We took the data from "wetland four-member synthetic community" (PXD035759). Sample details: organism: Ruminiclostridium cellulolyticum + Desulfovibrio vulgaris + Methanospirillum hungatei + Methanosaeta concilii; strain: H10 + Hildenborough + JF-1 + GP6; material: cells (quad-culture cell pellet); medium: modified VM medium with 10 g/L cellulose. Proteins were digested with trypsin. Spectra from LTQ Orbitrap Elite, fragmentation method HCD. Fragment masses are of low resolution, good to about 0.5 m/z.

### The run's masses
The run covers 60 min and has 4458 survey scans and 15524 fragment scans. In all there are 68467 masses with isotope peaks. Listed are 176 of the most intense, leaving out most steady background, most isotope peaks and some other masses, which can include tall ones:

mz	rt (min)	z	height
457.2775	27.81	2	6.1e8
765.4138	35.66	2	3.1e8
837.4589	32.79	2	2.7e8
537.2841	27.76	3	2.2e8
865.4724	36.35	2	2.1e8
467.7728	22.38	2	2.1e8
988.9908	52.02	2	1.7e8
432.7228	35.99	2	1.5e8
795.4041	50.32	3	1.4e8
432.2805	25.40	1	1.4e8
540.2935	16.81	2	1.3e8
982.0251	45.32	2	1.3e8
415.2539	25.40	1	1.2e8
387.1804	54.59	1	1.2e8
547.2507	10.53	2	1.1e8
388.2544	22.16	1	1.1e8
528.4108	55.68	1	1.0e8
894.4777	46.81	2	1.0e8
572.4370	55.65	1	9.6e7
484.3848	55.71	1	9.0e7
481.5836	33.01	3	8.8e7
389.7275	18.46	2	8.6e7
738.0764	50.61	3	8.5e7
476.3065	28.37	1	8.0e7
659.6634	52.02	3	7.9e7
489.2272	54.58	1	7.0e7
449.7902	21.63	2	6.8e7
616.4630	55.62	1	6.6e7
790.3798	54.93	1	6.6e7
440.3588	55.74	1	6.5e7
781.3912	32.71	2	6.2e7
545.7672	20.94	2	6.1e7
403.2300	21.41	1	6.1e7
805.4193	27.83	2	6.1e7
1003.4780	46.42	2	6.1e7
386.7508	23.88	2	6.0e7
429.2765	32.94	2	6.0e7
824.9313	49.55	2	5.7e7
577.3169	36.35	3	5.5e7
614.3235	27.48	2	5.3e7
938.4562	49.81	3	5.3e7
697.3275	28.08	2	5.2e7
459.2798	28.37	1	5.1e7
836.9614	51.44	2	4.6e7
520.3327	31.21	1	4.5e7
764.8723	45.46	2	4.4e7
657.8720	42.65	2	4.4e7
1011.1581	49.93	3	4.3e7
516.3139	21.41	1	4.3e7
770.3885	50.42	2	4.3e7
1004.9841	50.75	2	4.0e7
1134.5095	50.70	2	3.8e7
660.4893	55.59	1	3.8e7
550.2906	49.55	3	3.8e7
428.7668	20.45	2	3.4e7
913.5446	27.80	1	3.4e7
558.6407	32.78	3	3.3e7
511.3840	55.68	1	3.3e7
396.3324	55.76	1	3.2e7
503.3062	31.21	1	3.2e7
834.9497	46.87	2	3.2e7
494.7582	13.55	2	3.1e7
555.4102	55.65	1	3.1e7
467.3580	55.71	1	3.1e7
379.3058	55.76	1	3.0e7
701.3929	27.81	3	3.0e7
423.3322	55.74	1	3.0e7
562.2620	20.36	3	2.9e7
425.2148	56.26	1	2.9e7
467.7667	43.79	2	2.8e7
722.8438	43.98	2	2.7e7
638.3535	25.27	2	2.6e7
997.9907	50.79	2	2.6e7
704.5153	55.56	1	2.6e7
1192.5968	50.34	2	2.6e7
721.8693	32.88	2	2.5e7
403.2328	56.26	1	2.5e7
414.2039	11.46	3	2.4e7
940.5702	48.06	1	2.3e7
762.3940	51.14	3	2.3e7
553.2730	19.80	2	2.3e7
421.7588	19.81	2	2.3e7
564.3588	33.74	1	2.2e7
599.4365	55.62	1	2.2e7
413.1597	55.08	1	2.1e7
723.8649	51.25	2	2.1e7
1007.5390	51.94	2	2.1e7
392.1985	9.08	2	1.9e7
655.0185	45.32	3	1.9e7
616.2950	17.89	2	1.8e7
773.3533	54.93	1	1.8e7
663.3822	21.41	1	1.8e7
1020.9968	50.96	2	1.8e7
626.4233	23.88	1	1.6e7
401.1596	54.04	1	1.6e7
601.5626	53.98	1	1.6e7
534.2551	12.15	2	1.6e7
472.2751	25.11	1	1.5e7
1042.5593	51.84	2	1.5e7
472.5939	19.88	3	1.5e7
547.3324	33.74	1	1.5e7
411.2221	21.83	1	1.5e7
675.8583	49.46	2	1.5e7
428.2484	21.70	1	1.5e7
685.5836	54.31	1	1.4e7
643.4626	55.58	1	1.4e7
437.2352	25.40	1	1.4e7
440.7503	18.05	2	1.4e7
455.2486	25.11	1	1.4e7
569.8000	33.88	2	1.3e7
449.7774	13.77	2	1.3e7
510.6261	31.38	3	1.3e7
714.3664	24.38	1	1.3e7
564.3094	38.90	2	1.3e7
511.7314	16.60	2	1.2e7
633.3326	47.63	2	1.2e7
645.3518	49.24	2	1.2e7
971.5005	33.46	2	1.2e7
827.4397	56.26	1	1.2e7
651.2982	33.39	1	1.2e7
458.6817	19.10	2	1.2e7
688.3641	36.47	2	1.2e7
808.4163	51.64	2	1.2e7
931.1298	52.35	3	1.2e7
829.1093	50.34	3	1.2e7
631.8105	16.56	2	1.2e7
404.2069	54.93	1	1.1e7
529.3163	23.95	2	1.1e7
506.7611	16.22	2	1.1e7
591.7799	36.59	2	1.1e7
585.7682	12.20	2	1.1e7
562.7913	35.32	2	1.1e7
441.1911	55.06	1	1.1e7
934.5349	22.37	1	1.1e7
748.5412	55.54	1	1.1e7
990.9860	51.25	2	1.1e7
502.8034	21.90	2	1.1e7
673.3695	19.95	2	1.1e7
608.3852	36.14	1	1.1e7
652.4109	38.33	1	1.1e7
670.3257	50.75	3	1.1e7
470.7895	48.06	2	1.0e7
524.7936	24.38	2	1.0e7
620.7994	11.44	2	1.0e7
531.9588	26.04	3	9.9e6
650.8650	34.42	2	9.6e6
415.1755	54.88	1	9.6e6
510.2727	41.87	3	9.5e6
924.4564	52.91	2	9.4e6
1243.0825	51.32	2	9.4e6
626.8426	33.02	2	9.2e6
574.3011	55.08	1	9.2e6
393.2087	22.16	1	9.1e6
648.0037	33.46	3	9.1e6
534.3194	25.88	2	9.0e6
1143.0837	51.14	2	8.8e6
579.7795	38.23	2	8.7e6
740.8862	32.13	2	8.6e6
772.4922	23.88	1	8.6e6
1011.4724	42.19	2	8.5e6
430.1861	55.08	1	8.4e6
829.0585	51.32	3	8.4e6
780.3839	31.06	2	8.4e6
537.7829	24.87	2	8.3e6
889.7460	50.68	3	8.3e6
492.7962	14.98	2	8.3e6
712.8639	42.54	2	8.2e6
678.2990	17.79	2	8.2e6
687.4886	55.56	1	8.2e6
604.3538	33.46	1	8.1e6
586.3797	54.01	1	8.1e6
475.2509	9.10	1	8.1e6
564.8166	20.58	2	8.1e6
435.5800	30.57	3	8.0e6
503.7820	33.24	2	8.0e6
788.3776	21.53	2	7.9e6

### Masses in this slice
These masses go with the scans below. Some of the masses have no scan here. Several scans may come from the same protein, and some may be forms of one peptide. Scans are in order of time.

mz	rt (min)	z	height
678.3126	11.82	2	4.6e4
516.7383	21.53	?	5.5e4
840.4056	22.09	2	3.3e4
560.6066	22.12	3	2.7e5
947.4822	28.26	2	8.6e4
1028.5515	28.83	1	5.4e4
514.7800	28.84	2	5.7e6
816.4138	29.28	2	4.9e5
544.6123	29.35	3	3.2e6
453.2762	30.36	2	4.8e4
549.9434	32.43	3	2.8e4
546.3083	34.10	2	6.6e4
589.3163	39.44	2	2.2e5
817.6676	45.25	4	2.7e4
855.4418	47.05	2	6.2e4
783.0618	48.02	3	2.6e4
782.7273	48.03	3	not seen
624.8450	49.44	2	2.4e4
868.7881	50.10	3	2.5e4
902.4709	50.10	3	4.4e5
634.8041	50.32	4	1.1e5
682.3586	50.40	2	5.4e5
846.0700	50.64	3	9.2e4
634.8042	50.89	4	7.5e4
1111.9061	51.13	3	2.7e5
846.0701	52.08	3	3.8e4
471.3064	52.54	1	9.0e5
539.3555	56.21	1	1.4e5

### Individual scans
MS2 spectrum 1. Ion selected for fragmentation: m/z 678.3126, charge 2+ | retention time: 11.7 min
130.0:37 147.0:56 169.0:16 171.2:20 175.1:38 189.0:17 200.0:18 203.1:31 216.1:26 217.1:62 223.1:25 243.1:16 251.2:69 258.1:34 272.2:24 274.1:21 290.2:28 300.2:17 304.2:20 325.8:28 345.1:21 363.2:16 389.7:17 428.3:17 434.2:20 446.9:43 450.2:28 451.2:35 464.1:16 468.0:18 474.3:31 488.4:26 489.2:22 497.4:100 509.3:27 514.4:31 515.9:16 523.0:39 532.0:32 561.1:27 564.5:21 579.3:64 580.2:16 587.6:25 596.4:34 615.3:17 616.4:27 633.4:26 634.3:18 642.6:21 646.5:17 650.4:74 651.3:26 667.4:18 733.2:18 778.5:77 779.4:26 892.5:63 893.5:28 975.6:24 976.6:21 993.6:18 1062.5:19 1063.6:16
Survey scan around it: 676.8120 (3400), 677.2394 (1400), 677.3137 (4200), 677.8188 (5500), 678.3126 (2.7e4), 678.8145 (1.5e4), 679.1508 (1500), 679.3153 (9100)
Labelled peaks: 147.0 -> y2, 363.2 -> y4, 464.1 -> y5, 251.2 -> b2, 451.2 -> b4, 579.3 -> b5, 650.4 -> b6, 778.5 -> b7, 892.5 -> b8, 446.9 -> b8 2+, 993.6 -> b9, 497.4 -> b9 2+, 304.2 -> b3-H2O, 633.4 -> b6-NH3, 1062.5 -> b10-H2O, 223.1 -> a2, 580.2 -> b5 isotope, 651.3 -> b6 isotope, 779.4 -> b7 isotope, 893.5 -> b8 isotope
Best candidate: HLAEQAQNTSEGA (secure)
Protein: EVE domain-containing protein (DVU_2416, Q729D5, Nitratidesulfovibrio vulgaris)

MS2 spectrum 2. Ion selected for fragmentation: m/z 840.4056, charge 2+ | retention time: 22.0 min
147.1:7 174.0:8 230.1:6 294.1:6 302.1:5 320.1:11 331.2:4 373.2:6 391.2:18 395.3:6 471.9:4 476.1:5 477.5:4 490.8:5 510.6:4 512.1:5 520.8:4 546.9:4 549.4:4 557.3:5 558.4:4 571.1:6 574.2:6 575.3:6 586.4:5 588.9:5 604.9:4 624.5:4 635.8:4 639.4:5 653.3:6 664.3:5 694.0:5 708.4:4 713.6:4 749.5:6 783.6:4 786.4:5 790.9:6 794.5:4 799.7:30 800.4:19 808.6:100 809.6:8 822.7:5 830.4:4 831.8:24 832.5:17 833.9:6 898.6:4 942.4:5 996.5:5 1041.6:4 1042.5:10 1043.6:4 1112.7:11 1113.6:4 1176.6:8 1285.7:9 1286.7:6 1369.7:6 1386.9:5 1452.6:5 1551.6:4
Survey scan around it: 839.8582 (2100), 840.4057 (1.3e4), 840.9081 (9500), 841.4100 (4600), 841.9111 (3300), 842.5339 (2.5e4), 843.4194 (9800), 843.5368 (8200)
Labelled peaks: 147.1 -> y1, 294.1 -> y2, 395.3 -> y3, 1176.6 -> y10, 588.9 -> y10 2+, 320.1 -> b2, 391.2 -> b3, 575.3 -> b5, 830.4 -> b7, 1042.5 -> b9, 1285.7 -> b11, 302.1 -> b2-H2O, 373.2 -> b3-H2O, 557.3 -> b5-H2O, 1369.7 -> b12-NH3, 831.8 -> precursor-H2O 2+, 1043.6 -> b9 isotope, 1286.7 -> b11 isotope
Best candidate: W[Dioxidation]TALAVRPDQDTM[Oxidation]K (probable)
Protein: Glucanase (Ccel_0732, B8I7V4)

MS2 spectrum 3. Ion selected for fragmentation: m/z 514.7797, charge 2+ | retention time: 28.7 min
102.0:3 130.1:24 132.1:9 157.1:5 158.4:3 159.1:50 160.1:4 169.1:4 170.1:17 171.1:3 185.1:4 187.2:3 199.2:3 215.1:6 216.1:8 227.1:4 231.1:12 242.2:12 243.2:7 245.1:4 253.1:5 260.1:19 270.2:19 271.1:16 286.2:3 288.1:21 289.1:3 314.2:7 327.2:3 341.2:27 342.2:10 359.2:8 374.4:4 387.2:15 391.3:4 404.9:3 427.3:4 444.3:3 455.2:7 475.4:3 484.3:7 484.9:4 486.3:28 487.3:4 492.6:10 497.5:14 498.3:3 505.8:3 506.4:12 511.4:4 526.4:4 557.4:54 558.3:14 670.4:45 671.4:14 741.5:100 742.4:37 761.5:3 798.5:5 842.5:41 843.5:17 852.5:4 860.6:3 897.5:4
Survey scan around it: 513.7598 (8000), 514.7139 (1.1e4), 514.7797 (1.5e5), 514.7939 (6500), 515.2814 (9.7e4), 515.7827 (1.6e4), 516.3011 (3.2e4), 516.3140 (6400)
Labelled peaks: 231.1 -> y2, 387.2 -> y3, 486.3 -> y4, 557.4 -> y5, 670.4 -> y6, 741.5 -> y7, 842.5 -> y8, 288.1 -> b2, 359.2 -> b3, 798.5 -> b7, 270.2 -> b2-H2O, 341.2 -> b3-H2O, 260.1 -> a2, 444.3 -> a4, 487.3 -> y4 isotope, 558.3 -> y5 isotope, 671.4 -> y6 isotope, 742.4 -> y7 isotope, 843.5 -> y8 isotope
Best candidate: WTALAVRPD (secure)
Protein: Glucanase (Ccel_0732, B8I7V4)

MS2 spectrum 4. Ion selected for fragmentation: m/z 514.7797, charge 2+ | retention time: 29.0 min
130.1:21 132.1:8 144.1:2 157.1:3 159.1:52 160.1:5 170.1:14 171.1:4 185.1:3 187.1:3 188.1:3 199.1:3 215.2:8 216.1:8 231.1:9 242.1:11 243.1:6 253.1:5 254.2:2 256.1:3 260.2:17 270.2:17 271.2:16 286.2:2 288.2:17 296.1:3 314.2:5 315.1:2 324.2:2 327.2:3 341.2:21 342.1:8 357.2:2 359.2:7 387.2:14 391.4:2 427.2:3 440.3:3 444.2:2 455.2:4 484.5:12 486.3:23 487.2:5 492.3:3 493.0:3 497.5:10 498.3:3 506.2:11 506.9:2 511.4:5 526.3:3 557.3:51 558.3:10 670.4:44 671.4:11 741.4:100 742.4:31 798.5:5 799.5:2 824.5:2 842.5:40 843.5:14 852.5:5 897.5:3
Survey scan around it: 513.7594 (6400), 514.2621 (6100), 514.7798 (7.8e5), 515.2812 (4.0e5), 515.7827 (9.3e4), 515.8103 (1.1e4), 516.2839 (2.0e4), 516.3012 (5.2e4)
Same precursor as scan 3 and at about the same time. Shared peaks include scan 3's b7, y2, y3, y4, y5, y6, y7 and y8.
Labelled peaks: 231.1 -> y2, 387.2 -> y3, 486.3 -> y4, 557.3 -> y5, 670.4 -> y6, 741.4 -> y7, 842.5 -> y8, 288.2 -> b2, 359.2 -> b3, 798.5 -> b7, 824.5 -> y8-H2O, 270.2 -> b2-H2O, 341.2 -> b3-H2O, 260.2 -> a2, 487.2 -> y4 isotope, 558.3 -> y5 isotope, 671.4 -> y6 isotope, 742.4 -> y7 isotope, 799.5 -> b7 isotope, 843.5 -> y8 isotope
Best candidate: WTALAVRPD (secure)
Protein: Glucanase (Ccel_0732, B8I7V4)

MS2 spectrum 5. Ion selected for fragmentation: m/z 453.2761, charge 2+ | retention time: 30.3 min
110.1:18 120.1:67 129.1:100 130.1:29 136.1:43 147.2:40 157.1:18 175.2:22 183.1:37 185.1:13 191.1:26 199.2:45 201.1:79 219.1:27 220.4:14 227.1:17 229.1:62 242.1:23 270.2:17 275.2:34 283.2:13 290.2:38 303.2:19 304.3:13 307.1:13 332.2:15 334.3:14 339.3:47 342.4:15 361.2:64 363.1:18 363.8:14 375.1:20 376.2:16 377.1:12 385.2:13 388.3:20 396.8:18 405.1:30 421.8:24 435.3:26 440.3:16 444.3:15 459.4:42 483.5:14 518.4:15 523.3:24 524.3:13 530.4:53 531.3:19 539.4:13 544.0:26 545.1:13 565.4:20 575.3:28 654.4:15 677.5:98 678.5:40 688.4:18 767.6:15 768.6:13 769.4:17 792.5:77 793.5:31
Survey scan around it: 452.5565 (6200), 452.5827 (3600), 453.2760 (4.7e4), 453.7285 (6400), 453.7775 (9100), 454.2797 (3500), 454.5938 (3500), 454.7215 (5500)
Labelled peaks: 147.2 -> y1, 275.2 -> y2, 388.3 -> y3, 459.4 -> y4, 530.4 -> y5, 677.5 -> y6, 339.3 -> y6 2+, 792.5 -> y7, 396.8 -> y7 2+, 229.1 -> b2, 376.2 -> b3, 518.4 -> b5, 129.1 -> y1-H2O, 201.1 -> a2, 444.3 -> precursor-H2O 2+, 120.1 -> F immonium, 531.3 -> y5 isotope, 678.5 -> y6 isotope, 793.5 -> y7 isotope
Best candidate: LDFAALKK (secure)
Protein: Glucanase (Ccel_0732, B8I7V4)

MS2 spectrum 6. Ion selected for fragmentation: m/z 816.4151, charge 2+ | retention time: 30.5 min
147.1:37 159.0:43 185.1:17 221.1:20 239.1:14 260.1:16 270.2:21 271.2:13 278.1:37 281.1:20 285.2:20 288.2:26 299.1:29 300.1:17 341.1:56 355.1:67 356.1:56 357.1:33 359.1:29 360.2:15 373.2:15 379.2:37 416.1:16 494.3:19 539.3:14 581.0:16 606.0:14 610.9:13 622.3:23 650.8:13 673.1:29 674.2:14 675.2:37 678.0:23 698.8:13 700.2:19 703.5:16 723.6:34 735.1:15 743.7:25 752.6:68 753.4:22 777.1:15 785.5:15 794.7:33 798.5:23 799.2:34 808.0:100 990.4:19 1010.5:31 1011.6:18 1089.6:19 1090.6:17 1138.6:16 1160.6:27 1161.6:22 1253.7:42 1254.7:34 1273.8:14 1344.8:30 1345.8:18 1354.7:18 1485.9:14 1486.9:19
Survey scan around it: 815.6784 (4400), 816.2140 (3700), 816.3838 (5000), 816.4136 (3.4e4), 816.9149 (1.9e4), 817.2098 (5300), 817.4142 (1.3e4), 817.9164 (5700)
Compared with scan 3, this peptide measures about 603.27 Da heavier. The peaks in common include scan 3's b2, b3 and b7. Shifted by that mass: that scan's y3 to 990.4 (y8 here), y4 to 1089.6 (y9 here), y5 to 1160.6 (y10 here), y7 to 1344.8 (y12 here).
Labelled peaks: 147.1 -> y1, 278.1 -> y2, 379.2 -> y3, 494.3 -> y4, 622.3 -> y5, 990.4 -> y8, 1089.6 -> y9, 1160.6 -> y10, 581.0 -> y10 2+, 1344.8 -> y12, 673.1 -> y12 2+, 723.6 -> y13 2+, 288.2 -> b2, 359.1 -> b3, 798.5 -> b7, 1010.5 -> b9, 1138.6 -> b10, 1253.7 -> b11, 1354.7 -> b12, 678.0 -> b12 2+, 270.2 -> b2-H2O, 341.1 -> b3-H2O, 260.1 -> a2 or y2-H2O, 1011.6 -> b9 isotope, 1161.6 -> y10 isotope, 1254.7 -> b11 isotope, 1345.8 -> y12 isotope
Best candidate: WTALAVRPDQDTMK (secure)
Protein: Glucanase (Ccel_0732, B8I7V4)

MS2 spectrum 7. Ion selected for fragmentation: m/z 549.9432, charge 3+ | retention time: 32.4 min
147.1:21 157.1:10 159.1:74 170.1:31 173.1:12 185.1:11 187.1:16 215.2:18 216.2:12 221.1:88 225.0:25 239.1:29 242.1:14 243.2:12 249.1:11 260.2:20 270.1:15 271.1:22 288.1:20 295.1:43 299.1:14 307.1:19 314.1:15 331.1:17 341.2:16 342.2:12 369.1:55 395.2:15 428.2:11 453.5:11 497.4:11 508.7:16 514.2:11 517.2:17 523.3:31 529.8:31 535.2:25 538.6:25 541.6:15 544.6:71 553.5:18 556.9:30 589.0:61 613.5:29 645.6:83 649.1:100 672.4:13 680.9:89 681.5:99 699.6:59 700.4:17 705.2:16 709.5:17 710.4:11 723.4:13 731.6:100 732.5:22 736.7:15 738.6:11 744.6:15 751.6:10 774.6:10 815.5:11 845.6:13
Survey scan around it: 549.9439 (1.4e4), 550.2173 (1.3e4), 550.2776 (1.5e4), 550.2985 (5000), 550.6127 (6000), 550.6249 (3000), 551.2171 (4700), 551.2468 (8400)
Against scan 6, this peptide measures about 15.99 Da heavier. Shared peaks include scan 6's b2 and y1. Moved by the same mass, divided by the ion's charge: scan 6's y3 to 395.2, y10 2+ to 589.0, y12 2+ to 680.9, y13 2+ to 731.6.
Labelled peaks: 147.1 -> y1, 395.2 -> y3, 553.5 -> y9 2+, 589.0 -> y10 2+, 645.6 -> y11 2+, 680.9 -> y12 2+, 731.6 -> y13 2+, 288.1 -> b2, 751.6 -> b13 2+, 270.1 -> b2-H2O, 341.2 -> b3-H2O, 260.2 -> a2, 159.1 -> W immonium
Best candidate: WTALAVRPDQDTM[Oxidation]K (secure)
Protein: Glucanase (Ccel_0732, B8I7V4)

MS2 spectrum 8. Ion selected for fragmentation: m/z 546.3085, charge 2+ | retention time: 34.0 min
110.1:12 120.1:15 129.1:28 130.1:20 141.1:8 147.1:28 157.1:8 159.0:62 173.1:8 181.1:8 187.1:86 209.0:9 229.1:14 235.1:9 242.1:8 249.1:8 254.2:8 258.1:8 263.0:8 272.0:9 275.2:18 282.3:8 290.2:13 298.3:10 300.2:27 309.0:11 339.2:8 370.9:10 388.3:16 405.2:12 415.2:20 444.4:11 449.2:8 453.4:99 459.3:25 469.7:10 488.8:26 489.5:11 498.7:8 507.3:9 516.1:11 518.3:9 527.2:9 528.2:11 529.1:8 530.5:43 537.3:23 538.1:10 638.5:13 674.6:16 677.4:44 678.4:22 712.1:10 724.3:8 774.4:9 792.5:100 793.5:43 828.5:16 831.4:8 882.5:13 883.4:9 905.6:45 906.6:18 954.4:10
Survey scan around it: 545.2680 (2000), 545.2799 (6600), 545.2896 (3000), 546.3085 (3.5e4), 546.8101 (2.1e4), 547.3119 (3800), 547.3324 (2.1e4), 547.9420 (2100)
Relative to scan 5, the neutral mass is about 186.06 Da heavier. The peaks in common include scan 5's y1, y2, y3, y4, y5, y6 and y7. Moved by the same mass: scan 5's b2 to 415.2 (b4 here).
Labelled peaks: 147.1 -> y1, 275.2 -> y2, 388.3 -> y3, 459.3 -> y4, 530.5 -> y5, 677.4 -> y6, 792.5 -> y7, 905.6 -> y8, 453.4 -> y8 2+, 488.8 -> y9 2+, 187.1 -> b2, 300.2 -> b3, 415.2 -> b4, 129.1 -> y1-H2O, 258.1 -> y2-NH3, 774.4 -> y7-H2O, 159.0 -> a2, 537.3 -> precursor-H2O 2+, 120.1 -> F immonium, 678.4 -> y6 isotope, 793.5 -> y7 isotope, 906.6 -> y8 isotope
Best candidate: DALDFAALKK (secure)
Protein: Glucanase (Ccel_0732, B8I7V4)

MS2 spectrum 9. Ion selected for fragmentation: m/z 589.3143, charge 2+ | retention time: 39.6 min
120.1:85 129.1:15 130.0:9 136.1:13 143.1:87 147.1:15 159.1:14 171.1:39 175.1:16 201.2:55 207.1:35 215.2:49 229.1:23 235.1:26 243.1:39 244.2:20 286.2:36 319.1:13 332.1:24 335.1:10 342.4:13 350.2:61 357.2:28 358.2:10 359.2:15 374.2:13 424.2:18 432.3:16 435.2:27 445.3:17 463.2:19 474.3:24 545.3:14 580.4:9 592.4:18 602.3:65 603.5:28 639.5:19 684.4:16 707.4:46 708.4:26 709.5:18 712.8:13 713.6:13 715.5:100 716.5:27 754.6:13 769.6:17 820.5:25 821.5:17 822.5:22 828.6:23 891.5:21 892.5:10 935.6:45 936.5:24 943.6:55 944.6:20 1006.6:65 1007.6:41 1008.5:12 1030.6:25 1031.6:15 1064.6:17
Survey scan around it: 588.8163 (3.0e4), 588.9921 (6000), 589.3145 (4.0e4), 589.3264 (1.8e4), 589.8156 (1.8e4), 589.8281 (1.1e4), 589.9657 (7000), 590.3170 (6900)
Labelled peaks: 175.1 -> y1, 359.2 -> y3, 474.3 -> y4, 602.3 -> y5, 715.5 -> y6, 828.6 -> y7, 943.6 -> y8, 1030.6 -> y9, 235.1 -> b2, 350.2 -> b3, 463.2 -> b4, 332.1 -> b3-H2O, 445.3 -> b4-H2O, 207.1 -> a2, 435.2 -> a4, 580.4 -> precursor-H2O 2+, 603.5 -> y5 isotope, 716.5 -> y6 isotope, 944.6 -> y8 isotope, 1031.6 -> y9 isotope
Best candidate: FSDIIQDAIR (secure)
Protein: Flagellar hook-associated protein 2 (Ccel_0105, B8I4D9)

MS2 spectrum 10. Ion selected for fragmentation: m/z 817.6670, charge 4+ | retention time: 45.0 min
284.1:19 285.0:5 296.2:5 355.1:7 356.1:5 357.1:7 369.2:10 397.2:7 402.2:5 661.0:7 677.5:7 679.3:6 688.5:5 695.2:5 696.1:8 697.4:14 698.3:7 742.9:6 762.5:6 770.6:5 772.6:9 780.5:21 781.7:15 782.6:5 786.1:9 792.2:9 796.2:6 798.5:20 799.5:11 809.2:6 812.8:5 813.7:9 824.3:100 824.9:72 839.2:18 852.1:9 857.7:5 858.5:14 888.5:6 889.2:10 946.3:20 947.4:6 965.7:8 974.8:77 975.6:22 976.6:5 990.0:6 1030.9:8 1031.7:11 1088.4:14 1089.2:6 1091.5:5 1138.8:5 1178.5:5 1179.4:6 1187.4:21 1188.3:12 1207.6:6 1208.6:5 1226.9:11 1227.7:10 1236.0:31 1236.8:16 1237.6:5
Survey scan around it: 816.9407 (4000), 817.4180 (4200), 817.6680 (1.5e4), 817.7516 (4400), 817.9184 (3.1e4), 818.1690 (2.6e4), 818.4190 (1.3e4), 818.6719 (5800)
Labelled peaks: 677.5 -> y6, 1091.5 -> y10, 696.1 -> y13 2+, 839.2 -> y16 2+, 946.3 -> y18 2+, 974.8 -> y19 2+, 1088.4 -> y21 2+, 1138.8 -> y22 2+, 1187.4 -> y23 2+, 1236.0 -> y24 2+, 824.3 -> y24 3+, 284.1 -> b3, 397.2 -> b4, 697.4 -> b8, 798.5 -> b9, 1207.6 -> b13, 1226.9 -> y24-H2O 2+, 679.3 -> b8-H2O, 780.5 -> b9-H2O, 369.2 -> a4, 698.3 -> b8 isotope, 799.5 -> b9 isotope, 1208.6 -> b13 isotope
Best candidate: GPEIGGSVTPPTNLGDVNGDGNKDALDFAALKK (secure)
Protein: Glucanase (Ccel_0732, B8I7V4)

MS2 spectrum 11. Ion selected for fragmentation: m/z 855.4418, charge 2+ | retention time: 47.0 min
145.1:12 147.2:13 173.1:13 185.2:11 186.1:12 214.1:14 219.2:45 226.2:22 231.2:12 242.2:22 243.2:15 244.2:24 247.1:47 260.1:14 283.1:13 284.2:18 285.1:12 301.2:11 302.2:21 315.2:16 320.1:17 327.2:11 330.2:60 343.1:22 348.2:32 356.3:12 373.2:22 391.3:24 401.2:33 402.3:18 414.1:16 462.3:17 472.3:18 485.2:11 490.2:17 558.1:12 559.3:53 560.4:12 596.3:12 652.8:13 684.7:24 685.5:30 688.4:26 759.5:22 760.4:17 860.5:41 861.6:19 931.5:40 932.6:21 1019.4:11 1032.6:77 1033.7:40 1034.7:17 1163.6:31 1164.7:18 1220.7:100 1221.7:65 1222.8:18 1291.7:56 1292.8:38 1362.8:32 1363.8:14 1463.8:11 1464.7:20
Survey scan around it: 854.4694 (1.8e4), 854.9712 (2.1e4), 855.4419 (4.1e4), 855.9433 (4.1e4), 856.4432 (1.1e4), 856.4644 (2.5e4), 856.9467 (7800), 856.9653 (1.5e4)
Labelled peaks: 147.2 -> y1, 260.1 -> y2, 373.2 -> y3, 559.3 -> y5, 688.4 -> y6, 759.5 -> y7, 860.5 -> y8, 931.5 -> y9, 1032.6 -> y10, 1163.6 -> y11, 1220.7 -> y12, 1291.7 -> y13, 1362.8 -> y14, 1463.8 -> y15, 247.1 -> b2, 348.2 -> b3, 490.2 -> b5, 242.2 -> y2-H2O, 356.3 -> y3-NH3, 330.2 -> b3-H2O, 401.2 -> b4-H2O, 472.3 -> b5-H2O, 219.2 -> a2, 320.1 -> a3, 391.3 -> a4, 462.3 -> a5, 560.4 -> y5 isotope, 861.6 -> y8 isotope, 932.6 -> y9 isotope, 1033.7 -> y10 isotope, 1164.7 -> y11 isotope, 1221.7 -> y12 isotope, 1292.8 -> y13 isotope, 1363.8 -> y14 isotope
Best candidate: VFTAAGMTATAEGEILK (secure)
Protein: Uncharacterized protein (DVU_0133, Q72FT0, Nitratidesulfovibrio vulgaris)

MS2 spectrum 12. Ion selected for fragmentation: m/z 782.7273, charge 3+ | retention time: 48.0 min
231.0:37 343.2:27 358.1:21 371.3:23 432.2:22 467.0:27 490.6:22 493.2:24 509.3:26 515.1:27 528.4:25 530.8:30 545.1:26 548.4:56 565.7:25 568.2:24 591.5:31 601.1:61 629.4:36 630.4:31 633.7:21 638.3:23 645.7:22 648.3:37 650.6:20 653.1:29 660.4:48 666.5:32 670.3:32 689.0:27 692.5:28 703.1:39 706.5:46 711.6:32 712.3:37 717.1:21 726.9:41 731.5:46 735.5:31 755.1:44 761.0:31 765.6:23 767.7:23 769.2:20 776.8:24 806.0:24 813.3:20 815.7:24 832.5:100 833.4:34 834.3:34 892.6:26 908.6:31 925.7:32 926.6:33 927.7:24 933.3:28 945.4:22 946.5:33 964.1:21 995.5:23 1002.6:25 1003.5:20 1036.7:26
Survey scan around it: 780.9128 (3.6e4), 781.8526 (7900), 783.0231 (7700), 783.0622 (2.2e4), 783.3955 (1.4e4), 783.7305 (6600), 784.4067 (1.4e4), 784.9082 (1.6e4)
Labelled peaks: 432.2 -> y4, 660.4 -> y6, 731.5 -> y7, 832.5 -> y8, 945.4 -> y9, 1002.6 -> y10, 711.6 -> y15 2+, 601.1 -> b13 2+, 629.4 -> b14 2+, 908.6 -> b20 2+, 692.5 -> b16-H2O 2+, 833.4 -> y8 isotope
Best candidate: AAIQNGIDAAFGAGSGITAEVNNGK (probable)
Protein: Flagellar hook-associated protein 2 (Ccel_0105, B8I4D9)

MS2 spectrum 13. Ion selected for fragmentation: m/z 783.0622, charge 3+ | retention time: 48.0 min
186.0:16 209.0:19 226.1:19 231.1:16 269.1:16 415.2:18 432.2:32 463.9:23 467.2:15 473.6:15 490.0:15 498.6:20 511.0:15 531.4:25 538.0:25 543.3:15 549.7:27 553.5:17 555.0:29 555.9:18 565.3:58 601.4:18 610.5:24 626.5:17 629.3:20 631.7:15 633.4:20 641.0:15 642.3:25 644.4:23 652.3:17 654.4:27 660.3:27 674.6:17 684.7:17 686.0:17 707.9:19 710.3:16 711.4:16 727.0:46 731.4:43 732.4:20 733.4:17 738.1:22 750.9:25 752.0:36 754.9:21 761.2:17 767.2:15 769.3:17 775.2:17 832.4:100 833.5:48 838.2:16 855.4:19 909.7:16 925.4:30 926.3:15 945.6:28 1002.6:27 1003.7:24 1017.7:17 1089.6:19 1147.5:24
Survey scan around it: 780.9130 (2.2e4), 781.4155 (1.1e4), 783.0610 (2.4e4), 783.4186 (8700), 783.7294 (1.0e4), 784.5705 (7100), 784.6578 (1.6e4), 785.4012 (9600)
Labelled peaks: 432.2 -> y4, 531.4 -> y5, 660.3 -> y6, 731.4 -> y7, 832.4 -> y8, 945.6 -> y9, 1002.6 -> y10, 1089.6 -> y11, 565.3 -> b12 2+, 415.2 -> y4-NH3, 642.3 -> y6-H2O, 925.4 -> b10 or y20 2+, 732.4 -> y7 isotope, 833.5 -> y8 isotope
Best candidate: AAIQNGIDAAFGAGSGITAEVNNGK as its M+1 isotope (probable)
Protein: Flagellar hook-associated protein 2 (Ccel_0105, B8I4D9)

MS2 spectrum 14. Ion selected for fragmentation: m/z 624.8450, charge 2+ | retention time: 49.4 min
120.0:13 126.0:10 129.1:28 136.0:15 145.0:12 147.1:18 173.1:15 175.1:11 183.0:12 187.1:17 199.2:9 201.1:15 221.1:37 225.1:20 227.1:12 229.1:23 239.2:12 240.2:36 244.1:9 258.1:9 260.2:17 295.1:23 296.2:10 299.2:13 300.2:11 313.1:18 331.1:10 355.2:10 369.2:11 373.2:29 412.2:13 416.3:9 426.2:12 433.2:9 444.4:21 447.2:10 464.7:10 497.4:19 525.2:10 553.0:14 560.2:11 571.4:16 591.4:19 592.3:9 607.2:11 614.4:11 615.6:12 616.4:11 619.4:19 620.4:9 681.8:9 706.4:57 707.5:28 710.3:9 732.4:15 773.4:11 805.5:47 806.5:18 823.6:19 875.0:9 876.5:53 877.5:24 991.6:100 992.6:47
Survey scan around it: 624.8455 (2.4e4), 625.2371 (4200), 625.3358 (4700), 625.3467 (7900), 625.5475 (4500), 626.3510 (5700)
Labelled peaks: 147.1 -> y1, 260.2 -> y2, 444.4 -> y4, 591.4 -> y5, 706.4 -> y6, 805.5 -> y7, 876.5 -> y8, 991.6 -> y9, 553.0 -> y10 2+, 145.0 -> b2, 258.1 -> b3, 373.2 -> b4, 129.1 -> y1-H2O, 240.2 -> b3-H2O, 355.2 -> b4-H2O, 426.2 -> b5-H2O, 525.2 -> b6-H2O, 416.3 -> a5, 120.0 -> F immonium, 592.3 -> y5 isotope, 707.5 -> y6 isotope, 806.5 -> y7 isotope, 877.5 -> y8 isotope, 992.6 -> y9 isotope
Best candidate: GSIDAVDFALLK (secure)
Protein: Glucanase (Ccel_0732, B8I7V4)

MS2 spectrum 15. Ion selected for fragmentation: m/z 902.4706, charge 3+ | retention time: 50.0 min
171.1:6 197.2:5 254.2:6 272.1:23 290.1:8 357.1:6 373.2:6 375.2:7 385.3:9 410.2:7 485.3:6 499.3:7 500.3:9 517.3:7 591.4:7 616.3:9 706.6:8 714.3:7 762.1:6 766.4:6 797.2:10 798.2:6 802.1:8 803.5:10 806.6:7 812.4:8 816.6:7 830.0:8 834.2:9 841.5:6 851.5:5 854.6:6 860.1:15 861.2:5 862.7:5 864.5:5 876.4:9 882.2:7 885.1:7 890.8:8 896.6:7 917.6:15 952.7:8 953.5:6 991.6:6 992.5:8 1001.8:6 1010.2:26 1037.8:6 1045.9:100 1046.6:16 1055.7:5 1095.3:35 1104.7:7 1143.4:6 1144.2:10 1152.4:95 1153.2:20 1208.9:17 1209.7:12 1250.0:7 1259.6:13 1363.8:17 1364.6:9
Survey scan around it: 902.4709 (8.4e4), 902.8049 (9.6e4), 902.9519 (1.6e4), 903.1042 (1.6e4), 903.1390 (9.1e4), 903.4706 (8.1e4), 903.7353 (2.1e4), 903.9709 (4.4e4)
Labelled peaks: 373.2 -> y3, 591.4 -> y5, 876.4 -> y8, 1104.7 -> y10, 1363.8 -> y13, 803.5 -> y15 2+, 860.1 -> y16 2+, 917.6 -> y17 2+, 1010.2 -> y19 2+, 1045.9 -> y20 2+, 1095.3 -> y21 2+, 1152.4 -> y22 2+, 1208.9 -> y23 2+, 1259.6 -> y24 2+, 290.1 -> b3, 517.3 -> b5, 616.3 -> b6, 171.1 -> b2-H2O, 272.1 -> b3-H2O, 385.3 -> b4-H2O, 499.3 -> b5-H2O, 500.3 -> b5-NH3, 375.2 -> a4, 896.6 -> precursor-H2O 3+, 1364.6 -> y13 isotope
Best candidate: TSTINVANADINKDGSIDAVDFALLK (secure)
Protein: Glucanase (Ccel_0732, B8I7V4)

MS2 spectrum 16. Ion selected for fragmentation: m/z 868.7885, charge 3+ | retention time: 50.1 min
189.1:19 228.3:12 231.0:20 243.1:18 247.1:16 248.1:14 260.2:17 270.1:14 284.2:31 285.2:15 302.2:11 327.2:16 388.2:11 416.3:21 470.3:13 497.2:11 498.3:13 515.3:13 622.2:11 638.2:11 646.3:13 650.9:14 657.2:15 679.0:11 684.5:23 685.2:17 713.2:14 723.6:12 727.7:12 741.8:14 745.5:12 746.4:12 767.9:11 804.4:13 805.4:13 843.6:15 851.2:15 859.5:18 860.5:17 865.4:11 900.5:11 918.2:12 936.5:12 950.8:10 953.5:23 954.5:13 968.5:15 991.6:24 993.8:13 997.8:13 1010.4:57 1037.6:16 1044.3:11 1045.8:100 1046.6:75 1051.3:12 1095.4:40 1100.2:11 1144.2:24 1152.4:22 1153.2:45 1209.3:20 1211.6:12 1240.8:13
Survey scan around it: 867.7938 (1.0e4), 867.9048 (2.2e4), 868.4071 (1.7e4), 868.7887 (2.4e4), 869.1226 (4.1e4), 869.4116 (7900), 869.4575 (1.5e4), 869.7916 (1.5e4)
Against scan 15, this peptide measures about 101.05 Da lighter. The two peak together, so the shorter may have broken off the longer in the ion source. Recurring here: scan 15's y19 2+, y20 2+, y21 2+ and y22 2+. Shifted by that mass: scan 15's b3 to 189.1 (b2 here), b5 to 416.3 (b4 here), b6 to 515.3 (b5 here).
Labelled peaks: 260.2 -> y2, 805.4 -> y7, 991.6 -> y9, 746.4 -> y14 2+, 1010.4 -> y19 2+, 1045.8 -> y20 2+, 1095.4 -> y21 2+, 1152.4 -> y22 2+, 189.1 -> b2, 302.2 -> b3, 416.3 -> b4, 515.3 -> b5, 679.0 -> b13 2+, 900.5 -> b18 2+, 284.2 -> b3-H2O, 497.2 -> b5-H2O, 498.3 -> b5-NH3 or y14 3+
Best candidate: STINVANADINKDGSIDAVDFALLK (probable)
Protein: Glucanase (Ccel_0732, B8I7V4)

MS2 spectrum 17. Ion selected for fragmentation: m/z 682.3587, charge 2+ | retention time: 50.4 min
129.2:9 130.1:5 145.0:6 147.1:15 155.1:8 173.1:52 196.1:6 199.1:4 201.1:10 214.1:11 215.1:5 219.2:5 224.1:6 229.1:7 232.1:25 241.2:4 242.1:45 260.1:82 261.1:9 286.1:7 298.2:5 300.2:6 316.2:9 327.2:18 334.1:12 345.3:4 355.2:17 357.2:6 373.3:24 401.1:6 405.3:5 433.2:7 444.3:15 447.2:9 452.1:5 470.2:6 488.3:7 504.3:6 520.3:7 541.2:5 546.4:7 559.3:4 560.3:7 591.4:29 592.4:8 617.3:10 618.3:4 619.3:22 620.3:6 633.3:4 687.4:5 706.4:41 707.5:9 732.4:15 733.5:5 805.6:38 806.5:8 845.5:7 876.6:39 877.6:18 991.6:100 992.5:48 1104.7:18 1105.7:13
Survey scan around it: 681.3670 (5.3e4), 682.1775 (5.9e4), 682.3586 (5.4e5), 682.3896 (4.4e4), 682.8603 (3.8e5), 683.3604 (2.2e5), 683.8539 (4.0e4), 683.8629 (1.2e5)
Against scan 14, this peptide measures about 115.03 Da heavier. The peaks in common include that scan's y1, y4, y5, y6, y7, y8 and y9. Moved by the same mass: that scan's b2 to 260.1 (b3 here), b4 to 488.3 (b5 here).
Labelled peaks: 147.1 -> y1, 444.3 -> y4, 591.4 -> y5, 706.4 -> y6, 805.6 -> y7, 876.6 -> y8, 991.6 -> y9, 1104.7 -> y10, 173.1 -> b2, 260.1 -> b3, 488.3 -> b5, 559.3 -> b6, 129.2 -> y1-H2O, 155.1 -> b2-H2O, 242.1 -> b3-H2O, 355.2 -> b4-H2O, 470.2 -> b5-H2O, 541.2 -> b6-H2O, 145.0 -> a2, 232.1 -> a3, 373.3 -> b4 or y3, 592.4 -> y5 isotope, 707.5 -> y6 isotope, 806.5 -> y7 isotope, 877.6 -> y8 isotope, 992.5 -> y9 isotope, 1105.7 -> y10 isotope
Best candidate: DGSIDAVDFALLK (secure)
Protein: Glucanase (Ccel_0732, B8I7V4)

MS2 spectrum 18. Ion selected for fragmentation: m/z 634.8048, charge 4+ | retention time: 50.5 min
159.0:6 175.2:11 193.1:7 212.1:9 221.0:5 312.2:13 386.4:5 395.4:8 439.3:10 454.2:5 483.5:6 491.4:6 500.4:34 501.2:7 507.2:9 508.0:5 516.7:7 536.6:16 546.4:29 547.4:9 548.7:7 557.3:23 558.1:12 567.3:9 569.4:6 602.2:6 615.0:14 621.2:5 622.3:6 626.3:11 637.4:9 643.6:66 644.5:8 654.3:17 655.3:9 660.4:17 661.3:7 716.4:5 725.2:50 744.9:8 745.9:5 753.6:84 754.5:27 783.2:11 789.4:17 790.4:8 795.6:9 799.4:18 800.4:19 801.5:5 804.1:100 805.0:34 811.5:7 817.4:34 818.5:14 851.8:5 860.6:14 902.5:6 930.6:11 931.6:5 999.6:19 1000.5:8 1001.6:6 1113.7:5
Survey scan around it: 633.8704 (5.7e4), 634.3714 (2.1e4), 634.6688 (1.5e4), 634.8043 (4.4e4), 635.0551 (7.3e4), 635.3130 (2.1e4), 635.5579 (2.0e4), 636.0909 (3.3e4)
Labelled peaks: 175.2 -> y1, 312.2 -> y2, 546.4 -> y4, 660.4 -> y5, 789.4 -> y6, 395.4 -> y6 2+, 902.5 -> y7, 999.6 -> y8, 500.4 -> y8 2+, 1113.7 -> y9, 557.3 -> y9 2+, 615.0 -> y10 2+, 643.6 -> y11 2+, 725.2 -> y12 2+, 753.6 -> y13 2+, 804.1 -> y14 2+, 536.6 -> y14 3+, 860.6 -> y15 2+, 212.1 -> b2, 439.3 -> b4, 567.3 -> b5, 654.3 -> b6, 817.4 -> b7, 930.6 -> b8, 626.3 -> b11 2+, 637.4 -> b6-NH3, 799.4 -> b7-H2O, 800.4 -> b7-NH3, 547.4 -> y4 isotope, 655.3 -> b6 isotope, 661.3 -> y5 isotope, 790.4 -> y6 isotope, 801.5 -> b7-NH3 isotope, 818.5 -> b7 isotope, 931.6 -> b8 isotope, 1000.5 -> y8 isotope
Best candidate: NPNIQSYITGYGDNPLENPHHR (secure)
Protein: Glucanase (Ccel_0732, B8I7V4)

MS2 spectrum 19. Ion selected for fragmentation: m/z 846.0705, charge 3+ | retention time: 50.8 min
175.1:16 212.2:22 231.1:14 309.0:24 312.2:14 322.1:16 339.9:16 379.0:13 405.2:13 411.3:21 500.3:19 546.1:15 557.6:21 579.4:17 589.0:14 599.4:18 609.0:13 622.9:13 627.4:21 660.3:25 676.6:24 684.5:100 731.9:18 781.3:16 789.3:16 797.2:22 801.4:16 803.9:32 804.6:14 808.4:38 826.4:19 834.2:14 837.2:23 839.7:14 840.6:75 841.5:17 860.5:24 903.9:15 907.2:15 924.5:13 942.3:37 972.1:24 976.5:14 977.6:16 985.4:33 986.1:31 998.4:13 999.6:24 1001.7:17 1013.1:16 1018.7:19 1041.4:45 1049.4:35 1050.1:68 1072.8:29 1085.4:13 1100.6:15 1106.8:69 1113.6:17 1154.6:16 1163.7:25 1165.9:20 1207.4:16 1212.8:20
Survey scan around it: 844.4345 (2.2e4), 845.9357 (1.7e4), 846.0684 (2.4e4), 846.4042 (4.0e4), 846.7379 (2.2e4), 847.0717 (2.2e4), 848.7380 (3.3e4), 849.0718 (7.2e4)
Same neutral mass as scan 18, at another charge and at about the same time. The peaks in common include scan 18's y5, y6, y8, y8 2+, y9, y9 2+, y14 2+ and y15 2+.
Labelled peaks: 175.1 -> y1, 312.2 -> y2, 546.1 -> y4, 660.3 -> y5, 789.3 -> y6, 999.6 -> y8, 500.3 -> y8 2+, 1113.6 -> y9, 557.6 -> y9 2+, 803.9 -> y14 2+, 860.5 -> y15 2+, 942.3 -> y16 2+, 985.4 -> y17 2+, 1049.4 -> y18 2+, 808.4 -> y21 3+, 212.2 -> b2
Best candidate: NPNIQSYITGYGDNPLENPHHR (secure)
Protein: Glucanase (Ccel_0732, B8I7V4)

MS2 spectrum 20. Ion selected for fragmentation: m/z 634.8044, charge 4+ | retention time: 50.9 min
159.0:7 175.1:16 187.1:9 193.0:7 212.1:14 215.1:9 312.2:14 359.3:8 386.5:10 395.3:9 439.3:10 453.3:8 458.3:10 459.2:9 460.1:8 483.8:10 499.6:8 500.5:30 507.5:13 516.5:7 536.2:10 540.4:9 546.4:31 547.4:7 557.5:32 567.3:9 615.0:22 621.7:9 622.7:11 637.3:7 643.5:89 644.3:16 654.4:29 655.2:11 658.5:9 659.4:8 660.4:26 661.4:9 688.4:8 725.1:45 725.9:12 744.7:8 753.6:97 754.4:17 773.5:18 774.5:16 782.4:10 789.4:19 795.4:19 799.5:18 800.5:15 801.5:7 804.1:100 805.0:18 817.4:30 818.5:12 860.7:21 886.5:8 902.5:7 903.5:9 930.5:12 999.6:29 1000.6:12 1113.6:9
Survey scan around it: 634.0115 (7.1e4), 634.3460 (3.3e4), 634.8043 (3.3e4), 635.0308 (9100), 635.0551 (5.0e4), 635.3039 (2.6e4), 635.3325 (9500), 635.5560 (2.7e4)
The same neutral mass as scan 19, in a different charge state and at about the same time. The peaks in common include scan 19's y5, y6, y8, y8 2+, y9, y9 2+, y14 2+ and y15 2+.
Labelled peaks: 175.1 -> y1, 312.2 -> y2, 546.4 -> y4, 660.4 -> y5, 789.4 -> y6, 395.3 -> y6 2+, 902.5 -> y7, 999.6 -> y8, 500.5 -> y8 2+, 1113.6 -> y9, 557.5 -> y9 2+, 615.0 -> y10 2+, 643.5 -> y11 2+, 725.1 -> y12 2+, 483.8 -> y12 3+, 753.6 -> y13 2+, 804.1 -> y14 2+, 860.7 -> y15 2+, 212.1 -> b2, 439.3 -> b4, 567.3 -> b5, 654.4 -> b6, 817.4 -> b7, 930.5 -> b8, 516.5 -> b9 2+, 637.3 -> b6-NH3, 799.5 -> b7-H2O, 547.4 -> y4 isotope, 655.2 -> b6 isotope, 661.4 -> y5 isotope, 818.5 -> b7 isotope, 1000.6 -> y8 isotope
Best candidate: NPNIQSYITGYGDNPLENPHHR (secure)
Protein: Glucanase (Ccel_0732, B8I7V4)

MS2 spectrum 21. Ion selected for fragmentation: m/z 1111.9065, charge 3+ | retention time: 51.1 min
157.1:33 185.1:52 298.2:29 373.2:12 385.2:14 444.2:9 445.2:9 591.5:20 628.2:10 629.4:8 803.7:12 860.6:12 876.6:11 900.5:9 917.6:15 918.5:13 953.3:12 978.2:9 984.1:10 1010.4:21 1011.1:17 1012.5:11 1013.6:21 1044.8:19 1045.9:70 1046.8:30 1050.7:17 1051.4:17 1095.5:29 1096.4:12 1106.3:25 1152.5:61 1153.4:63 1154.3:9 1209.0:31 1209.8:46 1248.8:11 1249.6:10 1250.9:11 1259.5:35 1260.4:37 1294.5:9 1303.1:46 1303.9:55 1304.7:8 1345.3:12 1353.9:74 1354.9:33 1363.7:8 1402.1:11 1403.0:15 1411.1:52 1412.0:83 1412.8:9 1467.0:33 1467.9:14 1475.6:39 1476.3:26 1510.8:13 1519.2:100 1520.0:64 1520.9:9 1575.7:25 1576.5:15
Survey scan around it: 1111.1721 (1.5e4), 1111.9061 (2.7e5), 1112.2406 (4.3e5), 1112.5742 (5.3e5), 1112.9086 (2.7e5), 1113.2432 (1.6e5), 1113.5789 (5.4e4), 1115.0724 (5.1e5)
Compared with scan 15, the neutral mass is about 628.31 Da heavier. The peaks in common include that scan's y13, y16 2+, y19 2+, y20 2+, y21 2+, y22 2+, y23 2+ and y24 2+.
Labelled peaks: 373.2 -> y3, 444.2 -> y4, 591.5 -> y5, 876.6 -> y8, 1248.8 -> y12, 1363.7 -> y13, 860.6 -> y16 2+, 953.3 -> y18 2+, 1010.4 -> y19 2+, 1045.9 -> y20 2+, 1095.5 -> y21 2+, 1152.5 -> y22 2+, 1209.0 -> y23 2+, 1259.5 -> y24 2+, 1303.1 -> y25 2+, 1353.9 -> y26 2+, 1411.1 -> y27 2+, 1475.6 -> y28 2+, 984.1 -> y28 3+, 1519.2 -> y29 2+, 1575.7 -> y30 2+, 1050.7 -> y30 3+, 185.1 -> b2, 298.2 -> b3, 385.2 -> b4, 628.2 -> b6, 1250.9 -> y24-H2O 2+, 900.5 -> b9-NH3, 1012.5 -> b10-H2O, 1013.6 -> b10-NH3, 157.1 -> a2, 1106.3 -> precursor-H2O 3+, 1249.6 -> y12 isotope
Best candidate: ALLSQDTSTINVANADIN[Deamidated]KDGSIDAVDFALLK (favoured) or ALLSQDTSTINVAN[Deamidated]ADINKDGSIDAVDFALLK (outside chance)
These differ only in where the modification sits.
Protein: Glucanase (Ccel_0732, B8I7V4)

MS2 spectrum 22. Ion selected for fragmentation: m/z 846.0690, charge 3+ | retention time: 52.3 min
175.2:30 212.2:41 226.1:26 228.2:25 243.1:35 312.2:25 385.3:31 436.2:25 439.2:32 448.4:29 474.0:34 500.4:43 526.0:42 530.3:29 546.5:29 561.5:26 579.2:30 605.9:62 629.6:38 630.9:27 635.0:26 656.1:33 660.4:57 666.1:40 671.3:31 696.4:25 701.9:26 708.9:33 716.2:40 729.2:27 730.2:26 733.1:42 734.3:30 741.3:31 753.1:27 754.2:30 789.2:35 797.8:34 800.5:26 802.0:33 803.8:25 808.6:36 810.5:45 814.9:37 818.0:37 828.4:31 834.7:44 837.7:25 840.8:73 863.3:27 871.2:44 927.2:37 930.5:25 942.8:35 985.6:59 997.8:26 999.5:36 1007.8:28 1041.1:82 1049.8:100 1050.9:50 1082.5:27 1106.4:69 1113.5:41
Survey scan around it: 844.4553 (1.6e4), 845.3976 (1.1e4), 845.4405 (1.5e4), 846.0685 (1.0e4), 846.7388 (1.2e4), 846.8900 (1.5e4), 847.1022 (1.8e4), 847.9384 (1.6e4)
Same neutral mass as scan 20, in a different charge state. The peaks in common include scan 20's b2, b8, y1, y2, y4, y5, y8 and y14 2+.
Labelled peaks: 175.2 -> y1, 312.2 -> y2, 546.5 -> y4, 660.4 -> y5, 999.5 -> y8, 803.8 -> y14 2+, 985.6 -> y17 2+, 1049.8 -> y18 2+, 1106.4 -> y19 2+, 212.2 -> b2, 930.5 -> b8, 818.0 -> b15 2+, 1113.5 -> y9 or b20 2+
Best candidate: NPNIQSYITGYGDNPLENPHHR (secure)
Protein: Glucanase (Ccel_0732, B8I7V4)

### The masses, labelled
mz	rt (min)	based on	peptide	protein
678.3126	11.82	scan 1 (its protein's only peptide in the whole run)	HLAEQAQNTSEGA	EVE domain-containing protein (Q729D5) (rests on one peptide)
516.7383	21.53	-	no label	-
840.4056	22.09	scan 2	W[Dioxidation]TALAVRPDQDTM[Oxidation]K	Glucanase (B8I7V4)
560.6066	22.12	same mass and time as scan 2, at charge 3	W[Dioxidation]TALAVRPDQDTM[Oxidation]K	Glucanase (B8I7V4)
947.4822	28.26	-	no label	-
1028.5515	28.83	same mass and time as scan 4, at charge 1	WTALAVRPD	Glucanase (B8I7V4)
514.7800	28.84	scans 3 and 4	WTALAVRPD	Glucanase (B8I7V4)
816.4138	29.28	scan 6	WTALAVRPDQDTMK	Glucanase (B8I7V4)
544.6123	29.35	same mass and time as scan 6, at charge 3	WTALAVRPDQDTMK	Glucanase (B8I7V4)
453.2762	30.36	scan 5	LDFAALKK	Glucanase (B8I7V4)
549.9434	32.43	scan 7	WTALAVRPDQDTM[Oxidation]K	Glucanase (B8I7V4)
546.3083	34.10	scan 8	DALDFAALKK	Glucanase (B8I7V4)
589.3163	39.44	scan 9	FSDIIQDAIR	Flagellar hook-associated protein 2 (B8I4D9)
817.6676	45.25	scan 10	GPEIGGSVTPPTNLGDVNGDGNKDALDFAALKK	Glucanase (B8I7V4)
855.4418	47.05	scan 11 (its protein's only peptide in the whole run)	VFTAAGMTATAEGEILK	Uncharacterized protein (Q72FT0) (rests on one peptide)
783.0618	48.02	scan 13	AAIQNGIDAAFGAGSGITAEVNNGK as its M+1 isotope	Flagellar hook-associated protein 2 (B8I4D9)
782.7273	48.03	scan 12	AAIQNGIDAAFGAGSGITAEVNNGK	Flagellar hook-associated protein 2 (B8I4D9)
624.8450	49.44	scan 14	GSIDAVDFALLK	Glucanase (B8I7V4)
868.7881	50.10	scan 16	STINVANADINKDGSIDAVDFALLK	Glucanase (B8I7V4)
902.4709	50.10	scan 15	TSTINVANADINKDGSIDAVDFALLK	Glucanase (B8I7V4)
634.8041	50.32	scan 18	NPNIQSYITGYGDNPLENPHHR	Glucanase (B8I7V4)
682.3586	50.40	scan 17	DGSIDAVDFALLK	Glucanase (B8I7V4)
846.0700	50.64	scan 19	NPNIQSYITGYGDNPLENPHHR	Glucanase (B8I7V4)
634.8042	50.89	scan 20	NPNIQSYITGYGDNPLENPHHR	Glucanase (B8I7V4)
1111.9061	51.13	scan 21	ALLSQDTSTINVANADIN[Deamidated]KDGSIDAVDFALLK (site uncertain)	Glucanase (B8I7V4)
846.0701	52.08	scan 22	NPNIQSYITGYGDNPLENPHHR	Glucanase (B8I7V4)
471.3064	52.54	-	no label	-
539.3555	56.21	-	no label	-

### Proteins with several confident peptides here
- Scans 2, 3, 4, 5, 6, 7, 8, 10, 14, 15, 16, 17, 18, 19, 20, 21 and 22: 11 peptides of Glucanase (Ccel_0732, B8I7V4). These scans cover residues 464-477, 713-734 and 812-876 of its 885 residues.
- Scans 9, 12 and 13: 2 peptides of Flagellar hook-associated protein 2 (Ccel_0105, B8I4D9). These scans cover residues 296-320 and 687-696 of its 778 residues.